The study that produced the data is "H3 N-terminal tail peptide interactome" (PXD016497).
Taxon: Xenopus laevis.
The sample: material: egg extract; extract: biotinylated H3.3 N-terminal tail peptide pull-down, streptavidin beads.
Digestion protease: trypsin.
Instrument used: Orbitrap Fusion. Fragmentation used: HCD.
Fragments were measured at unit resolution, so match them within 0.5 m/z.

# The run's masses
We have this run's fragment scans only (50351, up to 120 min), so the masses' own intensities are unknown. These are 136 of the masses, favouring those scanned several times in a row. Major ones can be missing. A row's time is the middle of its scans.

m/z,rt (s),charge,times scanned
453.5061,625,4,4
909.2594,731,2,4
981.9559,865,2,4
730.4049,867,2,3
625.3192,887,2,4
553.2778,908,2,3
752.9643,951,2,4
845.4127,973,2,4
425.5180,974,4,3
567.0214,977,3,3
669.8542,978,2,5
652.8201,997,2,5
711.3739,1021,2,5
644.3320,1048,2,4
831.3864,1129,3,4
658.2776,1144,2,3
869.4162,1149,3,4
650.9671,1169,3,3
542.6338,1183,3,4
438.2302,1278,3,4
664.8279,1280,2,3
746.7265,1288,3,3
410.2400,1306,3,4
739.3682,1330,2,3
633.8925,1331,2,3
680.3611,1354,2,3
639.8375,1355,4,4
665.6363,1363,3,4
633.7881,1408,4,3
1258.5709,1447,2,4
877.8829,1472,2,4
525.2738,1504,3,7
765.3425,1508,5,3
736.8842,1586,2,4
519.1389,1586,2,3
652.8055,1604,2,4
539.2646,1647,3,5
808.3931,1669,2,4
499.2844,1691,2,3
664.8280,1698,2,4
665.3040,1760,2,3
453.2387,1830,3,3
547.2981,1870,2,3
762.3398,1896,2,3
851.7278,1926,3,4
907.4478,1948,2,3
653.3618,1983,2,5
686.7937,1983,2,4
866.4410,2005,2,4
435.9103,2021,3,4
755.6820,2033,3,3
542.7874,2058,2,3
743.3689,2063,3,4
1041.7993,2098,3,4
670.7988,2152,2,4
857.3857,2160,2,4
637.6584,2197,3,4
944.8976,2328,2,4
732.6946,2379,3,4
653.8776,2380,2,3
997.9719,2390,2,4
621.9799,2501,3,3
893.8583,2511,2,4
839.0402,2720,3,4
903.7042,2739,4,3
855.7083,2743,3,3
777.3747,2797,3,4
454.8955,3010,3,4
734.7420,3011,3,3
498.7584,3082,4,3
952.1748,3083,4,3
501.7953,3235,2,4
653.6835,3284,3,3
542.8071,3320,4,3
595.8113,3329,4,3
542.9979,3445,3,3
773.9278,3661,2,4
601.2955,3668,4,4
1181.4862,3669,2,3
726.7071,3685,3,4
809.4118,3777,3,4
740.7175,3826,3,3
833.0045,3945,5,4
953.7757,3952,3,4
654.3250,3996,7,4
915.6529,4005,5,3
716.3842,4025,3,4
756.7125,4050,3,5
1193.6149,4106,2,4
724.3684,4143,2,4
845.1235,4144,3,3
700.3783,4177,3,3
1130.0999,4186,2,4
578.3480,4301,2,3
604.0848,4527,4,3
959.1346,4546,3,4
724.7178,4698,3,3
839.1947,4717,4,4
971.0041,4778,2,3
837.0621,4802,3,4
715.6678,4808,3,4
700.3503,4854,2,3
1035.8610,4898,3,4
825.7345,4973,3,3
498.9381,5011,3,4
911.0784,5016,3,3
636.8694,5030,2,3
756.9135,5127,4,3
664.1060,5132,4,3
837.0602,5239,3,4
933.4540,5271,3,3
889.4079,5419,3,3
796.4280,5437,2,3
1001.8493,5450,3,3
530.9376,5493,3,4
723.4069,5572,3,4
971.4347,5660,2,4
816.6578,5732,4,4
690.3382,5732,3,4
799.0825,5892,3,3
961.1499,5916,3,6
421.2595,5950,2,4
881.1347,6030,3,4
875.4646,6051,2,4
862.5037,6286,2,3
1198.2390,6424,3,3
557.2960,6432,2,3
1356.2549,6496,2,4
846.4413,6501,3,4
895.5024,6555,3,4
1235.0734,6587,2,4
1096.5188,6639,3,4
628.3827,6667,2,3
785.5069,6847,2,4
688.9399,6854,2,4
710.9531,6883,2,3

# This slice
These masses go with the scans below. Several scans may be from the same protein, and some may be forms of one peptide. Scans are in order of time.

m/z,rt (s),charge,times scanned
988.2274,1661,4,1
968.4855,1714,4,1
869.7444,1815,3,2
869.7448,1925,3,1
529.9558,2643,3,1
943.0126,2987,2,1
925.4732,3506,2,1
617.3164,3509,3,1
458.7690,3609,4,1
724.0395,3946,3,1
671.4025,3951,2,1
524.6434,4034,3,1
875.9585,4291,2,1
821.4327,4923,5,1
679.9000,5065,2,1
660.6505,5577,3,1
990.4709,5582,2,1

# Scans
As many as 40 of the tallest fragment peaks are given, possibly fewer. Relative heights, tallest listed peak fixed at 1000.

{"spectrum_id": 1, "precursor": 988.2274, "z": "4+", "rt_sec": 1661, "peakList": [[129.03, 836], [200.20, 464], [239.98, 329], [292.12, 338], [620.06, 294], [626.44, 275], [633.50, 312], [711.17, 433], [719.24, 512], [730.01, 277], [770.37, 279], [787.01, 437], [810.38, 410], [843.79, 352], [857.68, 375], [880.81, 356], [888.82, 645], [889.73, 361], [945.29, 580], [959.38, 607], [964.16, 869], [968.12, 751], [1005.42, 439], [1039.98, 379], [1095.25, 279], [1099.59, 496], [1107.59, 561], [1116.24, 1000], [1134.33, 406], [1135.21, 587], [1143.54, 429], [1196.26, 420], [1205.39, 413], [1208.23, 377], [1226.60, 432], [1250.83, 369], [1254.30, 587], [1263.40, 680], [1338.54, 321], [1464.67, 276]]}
Top candidate: AQYKEVTGQEYKPGSAPVQKPASS(+79.97)PAATSSNTALYDK
Confidence: toss-up, 60%
Close rivals: AQYKEVTGQEYKPGSAPVQKPAS(+79.97)SPAATSSNTALYDK - long shot, 15%; AQYKEVTGQEYKPGSAPVQKPASSPAATSSNTALY(+79.97)DK - long shot, 5%
Too few site-determining ions to place the modification firmly.
From: a variant or close relative of Bifunctional glutamate/proline--tRNA ligase (eprs1.L, A0A8J1KP01), if the peptide is right
Ion assignments, assuming the first:
1099.59	y10
1338.54	y13
880.81	y17^2
945.29	y18^2
810.38	y24^3
1263.40	y25^2
200.20	b2
620.06	b5
719.24	b6
1005.42	b9
1134.33	b10
1095.25	b20^2
787.01	b22^3
129.03	y1-H2O
1135.21	b21-H2O^2
1464.67	y28-NH3^2 or y28-H2O^2
964.16	parent-H3PO4^4

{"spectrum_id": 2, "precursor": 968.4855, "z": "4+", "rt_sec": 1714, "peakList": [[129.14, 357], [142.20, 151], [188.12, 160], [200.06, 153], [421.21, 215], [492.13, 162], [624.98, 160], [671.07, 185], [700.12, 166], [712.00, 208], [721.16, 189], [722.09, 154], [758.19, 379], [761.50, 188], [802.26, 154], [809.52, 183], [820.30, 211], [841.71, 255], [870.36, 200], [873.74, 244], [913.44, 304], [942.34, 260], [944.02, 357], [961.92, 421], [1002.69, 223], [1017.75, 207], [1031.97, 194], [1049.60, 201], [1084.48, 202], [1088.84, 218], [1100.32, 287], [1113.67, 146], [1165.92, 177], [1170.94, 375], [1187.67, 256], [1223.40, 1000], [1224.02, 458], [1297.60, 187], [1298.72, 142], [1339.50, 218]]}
Top candidate: AQYKEVTGQEYKPGSAPVQKPASSPAATSSNTALYDK via the M+1 peak
Confidence: likely, 65%
Close rivals: AQYKEVTGQEYKPGSAPVQKPASSPAATSSN(+0.98)TALYDK - long shot, 10%
A deamidated peptide is hard to tell from a heavier isotope of the unmodified one.
From: a variant or close relative of Bifunctional glutamate/proline--tRNA ligase (eprs1.L, A0A8J1KP01), if the peptide is right
Ion assignments, assuming the first:
712.00	y21^3
1017.75	y30^3
1084.48	y32^3
200.06	b2
820.30	b7
1297.60	b11
1031.97	b19^2
129.14	y1-H2O
802.26	b7-H2O
1170.94	b22-H2O^2 or y11
1223.40	y25^2 or b23^2
1298.72	b11 M+1

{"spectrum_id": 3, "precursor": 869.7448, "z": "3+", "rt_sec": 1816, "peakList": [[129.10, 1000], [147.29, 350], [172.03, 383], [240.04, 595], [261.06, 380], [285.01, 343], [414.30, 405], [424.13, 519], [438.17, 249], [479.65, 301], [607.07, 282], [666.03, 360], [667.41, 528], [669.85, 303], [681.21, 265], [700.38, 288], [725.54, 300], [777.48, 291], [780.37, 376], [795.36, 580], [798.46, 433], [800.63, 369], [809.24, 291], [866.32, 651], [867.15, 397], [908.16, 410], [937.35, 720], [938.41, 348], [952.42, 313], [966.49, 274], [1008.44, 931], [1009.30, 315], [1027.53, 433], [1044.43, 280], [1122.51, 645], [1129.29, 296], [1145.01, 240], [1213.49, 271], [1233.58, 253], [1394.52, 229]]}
Top candidate: GNLEKPASTEAN(+0.98)GSQNAAAEELYNK
Confidence: very likely, 95%
From: Bifunctional glutamate/proline--tRNA ligase (eprs1.L, A0A8J1KP01)
Ion assignments:
261.06	y2
424.13	y3
795.36	y6
866.32	y7
937.35	y8
1008.44	y9
1122.51	y10
1394.52	y13
172.03	b2
285.01	b3
1027.53	b10
1213.49	b12
607.07	b12^2
800.63	b16^2
129.10	y1-H2O
1233.58	y11-NH3
780.37	b8-NH3
867.15	y7 M+1
938.41	y8 M+1
1009.30	y9 M+1

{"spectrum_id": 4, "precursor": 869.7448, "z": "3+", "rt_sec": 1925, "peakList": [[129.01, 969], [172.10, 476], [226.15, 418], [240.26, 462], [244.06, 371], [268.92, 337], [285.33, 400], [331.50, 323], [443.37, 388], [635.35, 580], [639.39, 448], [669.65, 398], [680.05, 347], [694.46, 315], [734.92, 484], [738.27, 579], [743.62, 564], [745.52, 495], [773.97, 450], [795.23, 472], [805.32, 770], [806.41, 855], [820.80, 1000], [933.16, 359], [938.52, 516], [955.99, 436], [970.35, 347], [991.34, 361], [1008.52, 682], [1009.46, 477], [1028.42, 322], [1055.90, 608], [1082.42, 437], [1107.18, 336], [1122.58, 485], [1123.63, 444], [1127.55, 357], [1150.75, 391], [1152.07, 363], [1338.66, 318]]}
Top candidate: GNLEKPASTEANGSQN(+0.98)AAAEELYNK
Confidence: long shot, 35%
Close rivals: GNLEKPASTEAN(+0.98)GSQNAAAEELYNK - long shot, 20%; GNLEKPASTEANGSQ(+0.98)NAAAEELYNK - long shot, 15%; GNLEKPASTEANGSQNAAAEELYN(+0.98)K - long shot, 10%
Too few site-determining ions to place the modification firmly.
From: Bifunctional glutamate/proline--tRNA ligase (eprs1.L, A0A8J1KP01)
Ion assignments, assuming the first:
1008.52	y9
1338.66	y12
172.10	b2
285.33	b3
639.39	b6
635.35	b13^2
1009.46	y9 M+1

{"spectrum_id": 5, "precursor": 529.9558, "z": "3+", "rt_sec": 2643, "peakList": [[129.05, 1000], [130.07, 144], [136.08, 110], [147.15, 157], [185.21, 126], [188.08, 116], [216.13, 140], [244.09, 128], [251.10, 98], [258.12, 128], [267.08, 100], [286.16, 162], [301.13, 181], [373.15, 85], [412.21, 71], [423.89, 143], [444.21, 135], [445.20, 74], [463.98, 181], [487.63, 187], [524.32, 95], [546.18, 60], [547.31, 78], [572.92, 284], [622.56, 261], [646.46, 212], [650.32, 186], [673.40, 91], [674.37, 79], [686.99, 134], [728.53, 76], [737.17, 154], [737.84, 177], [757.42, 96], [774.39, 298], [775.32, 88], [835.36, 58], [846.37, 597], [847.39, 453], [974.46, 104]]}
Top candidate: NTEVGLKPVWYGPK
Confidence: near certain, 99%
From: Bifunctional glutamate/proline--tRNA ligase (eprs1.L, A0A8J1KP01)
Ion assignments:
147.15	y1
244.09	y2
301.13	y3
463.98	y4
650.32	y5
846.37	y7
423.89	y7^2
974.46	y8
487.63	y8^2
572.92	y10^2
622.56	y11^2
686.99	y12^2
737.84	y13^2
216.13	b2
444.21	b4
129.05	y1-H2O
728.53	y13-H2O^2
188.08	a2
524.32	parent-H2O^3
136.08	Y immonium

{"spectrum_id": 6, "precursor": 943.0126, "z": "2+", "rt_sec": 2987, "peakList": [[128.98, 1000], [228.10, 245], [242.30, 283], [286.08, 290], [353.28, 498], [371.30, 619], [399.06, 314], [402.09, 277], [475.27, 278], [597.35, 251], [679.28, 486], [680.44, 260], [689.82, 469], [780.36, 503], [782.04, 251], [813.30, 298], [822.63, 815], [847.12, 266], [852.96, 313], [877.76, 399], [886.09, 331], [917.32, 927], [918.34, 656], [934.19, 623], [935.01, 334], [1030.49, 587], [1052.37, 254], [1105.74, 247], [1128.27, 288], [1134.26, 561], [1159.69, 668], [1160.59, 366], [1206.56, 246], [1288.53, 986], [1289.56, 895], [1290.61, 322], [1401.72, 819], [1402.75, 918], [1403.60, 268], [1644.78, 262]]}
Top candidate: LKEILEEIHTNLYNR
Confidence: near certain, 99%
From: Bifunctional glutamate/proline--tRNA ligase (eprs1.L, A0A8J1KP01)
Ion assignments:
679.28	y5
780.36	y6
917.32	y7
1030.49	y8
1159.69	y9
1288.53	y10
1401.72	y11
822.63	y13^2
242.30	b2
371.30	b3
597.35	b5
1105.74	b9
1206.56	b10
813.30	y13-H2O^2
353.28	b3-H2O
847.12	b14-H2O^2
934.19	parent-H2O^2
680.44	y5 M+1
918.34	y7 M+1
1160.59	y9 M+1
1289.56	y10 M+1

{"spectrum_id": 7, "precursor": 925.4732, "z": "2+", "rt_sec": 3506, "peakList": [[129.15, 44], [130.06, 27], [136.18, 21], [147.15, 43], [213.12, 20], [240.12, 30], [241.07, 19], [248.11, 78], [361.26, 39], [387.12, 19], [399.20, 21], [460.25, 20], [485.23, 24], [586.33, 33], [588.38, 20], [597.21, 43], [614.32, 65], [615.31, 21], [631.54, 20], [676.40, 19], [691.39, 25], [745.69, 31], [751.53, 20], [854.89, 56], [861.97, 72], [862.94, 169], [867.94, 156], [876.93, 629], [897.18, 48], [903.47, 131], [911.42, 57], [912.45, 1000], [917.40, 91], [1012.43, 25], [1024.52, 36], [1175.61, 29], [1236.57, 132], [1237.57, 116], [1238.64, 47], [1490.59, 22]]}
Top candidate: KEENLPDWYSQVITK
Confidence: near certain, 99%
From: Bifunctional glutamate/proline--tRNA ligase (eprs1.L, A0A8J1KP01)
Ion assignments:
147.15	y1
248.11	y2
361.26	y3
460.25	y4
588.38	y5
1024.52	y8
1236.57	y10
387.12	b3
614.32	b5
1012.43	b8
1175.61	b9
129.15	y1-H2O
240.12	b2-H2O
597.21	b5-NH3
586.33	a5
917.40	parent-NH3^2
136.18	Y immonium
615.31	b5 M+1
1237.57	y10 M+1

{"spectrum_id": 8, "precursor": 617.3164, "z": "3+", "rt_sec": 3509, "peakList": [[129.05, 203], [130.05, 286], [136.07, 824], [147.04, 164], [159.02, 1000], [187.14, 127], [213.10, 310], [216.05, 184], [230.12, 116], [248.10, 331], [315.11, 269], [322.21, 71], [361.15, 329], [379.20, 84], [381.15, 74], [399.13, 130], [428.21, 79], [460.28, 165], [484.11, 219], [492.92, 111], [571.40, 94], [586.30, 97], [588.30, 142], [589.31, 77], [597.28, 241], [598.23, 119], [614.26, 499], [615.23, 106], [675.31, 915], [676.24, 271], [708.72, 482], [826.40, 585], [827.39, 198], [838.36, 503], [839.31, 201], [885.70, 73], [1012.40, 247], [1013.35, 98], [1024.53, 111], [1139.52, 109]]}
The same neutral mass as scan 7, in a different charge state and at about the same time. Shared peaks include scan 7's b5, b8, y1, y2, y3, y4, y5 and y8.
Top candidate: KEENLPDWYSQVITK
Confidence: near certain, 99%
From: Bifunctional glutamate/proline--tRNA ligase (eprs1.L, A0A8J1KP01)
Ion assignments:
147.04	y1
248.10	y2
361.15	y3
460.28	y4
588.30	y5
675.31	y6
838.36	y7
1024.53	y8
1139.52	y9
614.26	b5
826.40	b7
1012.40	b8
129.05	y1-H2O
484.11	b4-NH3
597.28	b5-NH3
586.30	a5
130.05	y1-NH3 or b2^2
230.12	a2 or y2-H2O
136.07	Y immonium
159.02	W immonium
598.23	b5-NH3 M+1
615.23	b5 M+1
676.24	y6 M+1
827.39	b7 M+1
839.31	y7 M+1
1013.35	b8 M+1

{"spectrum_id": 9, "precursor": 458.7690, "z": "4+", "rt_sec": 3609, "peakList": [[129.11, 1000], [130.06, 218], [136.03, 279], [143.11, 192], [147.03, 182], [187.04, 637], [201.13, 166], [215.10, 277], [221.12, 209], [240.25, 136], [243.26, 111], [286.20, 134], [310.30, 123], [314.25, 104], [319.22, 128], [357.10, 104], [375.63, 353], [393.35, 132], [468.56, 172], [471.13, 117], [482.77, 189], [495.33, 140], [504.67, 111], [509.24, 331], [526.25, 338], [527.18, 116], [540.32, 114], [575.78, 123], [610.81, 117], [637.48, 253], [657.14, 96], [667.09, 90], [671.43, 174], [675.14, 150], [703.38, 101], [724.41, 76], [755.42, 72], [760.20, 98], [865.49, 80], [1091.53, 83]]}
Top candidate: VDVAVKELLDLKAQYK
Confidence: near certain, 99%
From: Bifunctional glutamate/proline--tRNA ligase (eprs1.L, A0A8J1KP01)
Ion assignments:
147.03	y1
310.30	y2
509.24	y4
637.48	y5
319.22	y5^2
375.63	y6^2
865.49	y7
1091.53	y9
610.81	y10^2
675.14	y11^2
760.20	y13^2
540.32	y14^3
215.10	b2
314.25	b3
129.11	y1-H2O
187.04	a2
286.20	a3
136.03	Y immonium

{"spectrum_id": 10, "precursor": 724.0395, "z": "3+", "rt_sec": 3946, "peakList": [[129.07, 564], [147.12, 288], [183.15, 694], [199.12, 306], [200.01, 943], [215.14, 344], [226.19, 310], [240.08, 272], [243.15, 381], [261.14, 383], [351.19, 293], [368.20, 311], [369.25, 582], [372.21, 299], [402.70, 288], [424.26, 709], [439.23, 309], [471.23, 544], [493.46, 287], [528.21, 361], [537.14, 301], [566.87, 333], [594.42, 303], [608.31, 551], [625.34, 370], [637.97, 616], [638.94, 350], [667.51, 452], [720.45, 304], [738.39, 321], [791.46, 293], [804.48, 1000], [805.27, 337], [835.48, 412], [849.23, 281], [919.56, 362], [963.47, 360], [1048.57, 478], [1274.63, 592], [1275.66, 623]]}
Top candidate: AQVSAAPLASPEEDPVALYNK
Confidence: near certain, 99%
From: a variant or close relative of Bifunctional glutamate/proline--tRNA ligase (eprs1.L, A0A8J1KP01)
Ion assignments:
147.12	y1
261.14	y2
424.26	y3
608.31	y5
804.48	y7
402.70	y7^2
919.56	y8
1048.57	y9
1274.63	y11
637.97	y11^2
200.01	b2
528.21	b6
625.34	b7
738.39	b8
129.07	y1-H2O
243.15	y2-H2O
368.20	b4-H2O
439.23	b5-H2O
720.45	b8-H2O
791.46	b9-H2O

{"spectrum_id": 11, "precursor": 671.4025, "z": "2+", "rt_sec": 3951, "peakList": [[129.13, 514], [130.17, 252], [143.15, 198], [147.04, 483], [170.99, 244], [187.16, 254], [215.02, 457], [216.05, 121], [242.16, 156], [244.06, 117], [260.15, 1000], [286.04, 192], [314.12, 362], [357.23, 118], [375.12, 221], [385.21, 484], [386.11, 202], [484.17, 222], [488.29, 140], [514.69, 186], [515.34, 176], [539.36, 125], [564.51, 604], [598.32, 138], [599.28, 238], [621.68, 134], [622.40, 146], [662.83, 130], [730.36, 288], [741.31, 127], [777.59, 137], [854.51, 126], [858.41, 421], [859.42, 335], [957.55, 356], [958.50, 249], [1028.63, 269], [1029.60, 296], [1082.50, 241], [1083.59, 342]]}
Relative to scan 9, the neutral mass is about 490.26 Da lighter. Shared peaks include that scan's b2, b3 and y1. Moved by the same mass, divided by the ion's charge: scan 9's y7 to 375.12 (y3 here), y13^2 to 514.69 (y9^2 here).
Top candidate: VDVAVKELLDLK
Confidence: near certain, 99%
From: Bifunctional glutamate/proline--tRNA ligase (eprs1.L, A0A8J1KP01)
Ion assignments:
147.04	y1
260.15	y2
375.12	y3
488.29	y4
730.36	y6
858.41	y7
957.55	y8
1028.63	y9
514.69	y9^2
564.51	y10^2
215.02	b2
314.12	b3
385.21	b4
484.17	b5
741.31	b7
854.51	b8
1082.50	b10
598.32	b11^2
129.13	y1-H2O
242.16	y2-H2O
187.16	a2
286.04	a3
958.50	y8 M+1

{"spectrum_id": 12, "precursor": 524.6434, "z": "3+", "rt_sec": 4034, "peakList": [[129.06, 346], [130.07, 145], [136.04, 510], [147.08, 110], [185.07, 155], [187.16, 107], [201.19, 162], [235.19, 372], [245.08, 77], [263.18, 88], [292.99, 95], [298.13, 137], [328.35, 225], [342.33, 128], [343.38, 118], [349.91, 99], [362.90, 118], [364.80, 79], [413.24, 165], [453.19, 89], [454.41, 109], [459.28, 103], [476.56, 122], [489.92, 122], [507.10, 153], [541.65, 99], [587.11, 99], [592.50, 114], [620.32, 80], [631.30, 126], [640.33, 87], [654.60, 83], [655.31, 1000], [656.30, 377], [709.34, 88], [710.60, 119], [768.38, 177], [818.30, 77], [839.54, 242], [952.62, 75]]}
Top candidate: VYEDLLAIPVVKGR
Confidence: near certain, 99%
From: Bifunctional glutamate/proline--tRNA ligase (eprs1.L, A0A8J1KP01)
Ion assignments:
655.31	y6
328.35	y6^2
768.38	y7
839.54	y8
952.62	y9
476.56	y9^2
263.18	b2
507.10	b4
620.32	b5
245.08	b2-H2O
235.19	a2
459.28	y4 or b8^2
136.04	Y immonium
656.30	y6 M+1

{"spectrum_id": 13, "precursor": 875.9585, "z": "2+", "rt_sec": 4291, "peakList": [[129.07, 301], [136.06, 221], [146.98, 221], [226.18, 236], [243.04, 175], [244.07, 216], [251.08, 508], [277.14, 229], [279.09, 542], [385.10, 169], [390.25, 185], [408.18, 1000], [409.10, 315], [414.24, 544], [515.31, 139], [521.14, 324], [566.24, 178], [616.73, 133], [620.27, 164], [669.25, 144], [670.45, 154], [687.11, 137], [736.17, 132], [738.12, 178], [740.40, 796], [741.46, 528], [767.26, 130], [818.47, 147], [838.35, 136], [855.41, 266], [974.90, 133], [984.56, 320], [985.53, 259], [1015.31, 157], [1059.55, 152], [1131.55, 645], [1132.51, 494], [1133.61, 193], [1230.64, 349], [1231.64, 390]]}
Top candidate: MFEIVFEDPKTPGLK
Confidence: near certain, 99%
From: Bifunctional glutamate/proline--tRNA ligase (eprs1.L, A0A8J1KP01)
Ion assignments:
146.98	y1
414.24	y4
515.31	y5
740.40	y7
855.41	y8
984.56	y9
1131.55	y10
566.24	y10^2
1230.64	y11
279.09	b2
408.18	b3
521.14	b4
620.27	b5
767.26	b6
669.25	b11^2
129.07	y1-H2O
243.04	y2-NH3
838.35	y8-NH3
390.25	b3-H2O
251.08	a2
409.10	b3 M+1
1132.51	y10 M+1

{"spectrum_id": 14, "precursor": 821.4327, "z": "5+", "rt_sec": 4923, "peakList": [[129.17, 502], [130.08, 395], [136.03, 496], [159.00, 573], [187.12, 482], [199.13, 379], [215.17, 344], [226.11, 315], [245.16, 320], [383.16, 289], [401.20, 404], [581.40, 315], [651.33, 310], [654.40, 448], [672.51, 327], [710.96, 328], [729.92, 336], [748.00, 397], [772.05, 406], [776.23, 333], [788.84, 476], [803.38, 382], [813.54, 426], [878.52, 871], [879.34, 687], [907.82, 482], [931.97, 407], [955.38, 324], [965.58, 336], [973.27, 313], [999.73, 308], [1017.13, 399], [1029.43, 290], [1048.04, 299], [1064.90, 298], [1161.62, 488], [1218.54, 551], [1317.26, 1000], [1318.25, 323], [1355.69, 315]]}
Top candidate: ITWLAETPKAPFIPTSCVN(+0.98)YDHLITKPVLGKEEDFK via the M+1 peak
Confidence: toss-up, 45%
Close rivals: ITWLAETPKAPFIPTSCVNYDHLITKPVLGKEEDFK via the M+2 peak - long shot, 15%
A deamidated peptide is hard to tell from a heavier isotope of the unmodified one.
From: Bifunctional glutamate/proline--tRNA ligase (eprs1.L, A0A8J1KP01), if the peptide is right
Ion assignments, assuming the first:
965.58	y8
1161.62	y10
581.40	y10^2
1218.54	y21^2
215.17	b2
401.20	b3
1355.69	b12
129.17	y1-H2O
383.16	b3-H2O
187.12	a2
136.03	Y immonium
159.00	W immonium

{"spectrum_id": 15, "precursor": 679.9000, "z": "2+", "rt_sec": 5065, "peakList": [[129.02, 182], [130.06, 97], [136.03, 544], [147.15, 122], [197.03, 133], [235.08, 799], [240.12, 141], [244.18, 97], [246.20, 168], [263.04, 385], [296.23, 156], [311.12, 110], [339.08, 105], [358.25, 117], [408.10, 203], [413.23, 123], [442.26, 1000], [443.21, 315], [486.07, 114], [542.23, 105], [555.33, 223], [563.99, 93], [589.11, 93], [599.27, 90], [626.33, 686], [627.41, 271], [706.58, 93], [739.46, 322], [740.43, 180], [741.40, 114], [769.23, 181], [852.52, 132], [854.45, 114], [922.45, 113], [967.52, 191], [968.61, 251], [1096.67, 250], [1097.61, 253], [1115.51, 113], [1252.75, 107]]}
Relative to scan 12, the neutral mass is about 213.12 Da lighter. Recurring here: scan 12's b2. Moved by the same mass: scan 12's y6 to 442.26 (y4 here), y7 to 555.33 (y5 here), y8 to 626.33 (y6 here), y9 to 739.46 (y7 here).
Top candidate: VYEDLLAIPVVK
Confidence: near certain, 99%
From: Bifunctional glutamate/proline--tRNA ligase (eprs1.L, A0A8J1KP01)
Ion assignments:
147.15	y1
246.20	y2
442.26	y4
555.33	y5
626.33	y6
739.46	y7
852.52	y8
967.52	y9
1096.67	y10
263.04	b2
129.02	y1-H2O
235.08	a2
136.03	Y immonium
443.21	y4 M+1
627.41	y6 M+1
740.43	y7 M+1

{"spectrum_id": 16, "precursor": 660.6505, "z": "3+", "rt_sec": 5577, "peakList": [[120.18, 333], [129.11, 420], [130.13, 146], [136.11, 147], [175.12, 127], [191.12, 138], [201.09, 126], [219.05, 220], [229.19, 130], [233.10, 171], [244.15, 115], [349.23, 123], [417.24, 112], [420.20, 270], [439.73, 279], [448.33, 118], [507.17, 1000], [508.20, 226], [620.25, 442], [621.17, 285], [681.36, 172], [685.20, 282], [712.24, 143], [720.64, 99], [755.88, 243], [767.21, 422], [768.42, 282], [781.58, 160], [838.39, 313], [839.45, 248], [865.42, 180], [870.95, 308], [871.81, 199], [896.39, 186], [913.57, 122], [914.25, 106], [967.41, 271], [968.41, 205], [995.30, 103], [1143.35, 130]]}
Top candidate: FAGGDYTTTVEAFISASSR
Confidence: near certain, 99%
From: Bifunctional glutamate/proline--tRNA ligase (eprs1.L, A0A8J1KP01)
Ion assignments:
175.12	y1
349.23	y3
420.20	y4
507.17	y5
620.25	y6
838.39	y8
967.41	y9
685.20	y13^2
219.05	b2
712.24	b7
914.25	b9
244.15	y2-H2O
201.09	b2-H2O
191.12	a2
767.21	y7 or y14^2
120.18	F immonium
136.11	Y immonium
508.20	y5 M+1
968.41	y9 M+1

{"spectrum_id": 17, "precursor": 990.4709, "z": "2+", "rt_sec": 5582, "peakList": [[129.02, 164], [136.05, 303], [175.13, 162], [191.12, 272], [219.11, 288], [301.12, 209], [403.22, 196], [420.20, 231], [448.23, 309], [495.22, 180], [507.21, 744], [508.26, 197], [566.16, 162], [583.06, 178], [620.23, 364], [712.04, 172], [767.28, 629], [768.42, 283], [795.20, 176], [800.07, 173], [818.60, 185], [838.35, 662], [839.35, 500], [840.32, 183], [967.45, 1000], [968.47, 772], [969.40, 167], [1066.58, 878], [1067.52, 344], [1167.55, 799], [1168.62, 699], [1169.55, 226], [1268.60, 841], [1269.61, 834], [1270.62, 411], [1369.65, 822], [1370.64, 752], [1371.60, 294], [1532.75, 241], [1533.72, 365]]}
Same neutral mass as scan 16, at another charge and at about the same time. Shared peaks include that scan's b2, y1, y4, y5, y6, y8 and y9.
Top candidate: FAGGDYTTTVEAFISASSR
Confidence: near certain, 99%
From: Bifunctional glutamate/proline--tRNA ligase (eprs1.L, A0A8J1KP01)
Ion assignments:
175.13	y1
420.20	y4
507.21	y5
620.23	y6
767.28	y7
838.35	y8
967.45	y9
1066.58	y10
1167.55	y11
1268.60	y12
1369.65	y13
1532.75	y14
219.11	b2
448.23	b5
403.22	y4-NH3
795.20	b8-H2O
191.12	a2
136.05	Y immonium
508.26	y5 M+1
768.42	y7 M+1
968.47	y9 M+1
1067.52	y10 M+1
1168.62	y11 M+1
1269.61	y12 M+1
1370.64	y13 M+1

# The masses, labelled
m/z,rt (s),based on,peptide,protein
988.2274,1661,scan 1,AQYKEVTGQEYKPGSAPVQKPASS(+79.97)PAATSSNTALYDK (uncertain),"a variant or close relative of eprs1.L, if the peptide is right"
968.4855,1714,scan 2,AQYKEVTGQEYKPGSAPVQKPASSPAATSSNTALYDK via the M+1 peak (uncertain),"a variant or close relative of eprs1.L, if the peptide is right"
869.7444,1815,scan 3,GNLEKPASTEAN(+0.98)GSQNAAAEELYNK,eprs1.L
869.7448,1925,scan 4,GNLEKPASTEANGSQN(+0.98)AAAEELYNK (site uncertain),eprs1.L
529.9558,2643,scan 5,NTEVGLKPVWYGPK,eprs1.L
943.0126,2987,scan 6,LKEILEEIHTNLYNR,eprs1.L
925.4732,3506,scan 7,KEENLPDWYSQVITK,eprs1.L
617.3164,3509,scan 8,KEENLPDWYSQVITK,eprs1.L
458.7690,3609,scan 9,VDVAVKELLDLKAQYK,eprs1.L
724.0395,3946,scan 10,AQVSAAPLASPEEDPVALYNK,a variant or close relative of eprs1.L
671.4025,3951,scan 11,VDVAVKELLDLK,eprs1.L
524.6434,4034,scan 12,VYEDLLAIPVVKGR,eprs1.L
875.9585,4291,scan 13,MFEIVFEDPKTPGLK,eprs1.L
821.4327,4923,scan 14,ITWLAETPKAPFIPTSCVN(+0.98)YDHLITKPVLGKEEDFK via the M+1 peak (only a guess),"eprs1.L, if the peptide is right"
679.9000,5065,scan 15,VYEDLLAIPVVK,eprs1.L
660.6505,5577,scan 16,FAGGDYTTTVEAFISASSR,eprs1.L
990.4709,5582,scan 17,FAGGDYTTTVEAFISASSR,eprs1.L

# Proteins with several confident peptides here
- Scans 3, 4, 5, 6, 7, 8, 9, 10, 11, 12, 13, 15, 16 and 17: 11 peptides of Bifunctional glutamate/proline--tRNA ligase (eprs1.L, A0A8J1KP01) or of its close relatives. Scans 1, 2 and 14 may belong here too.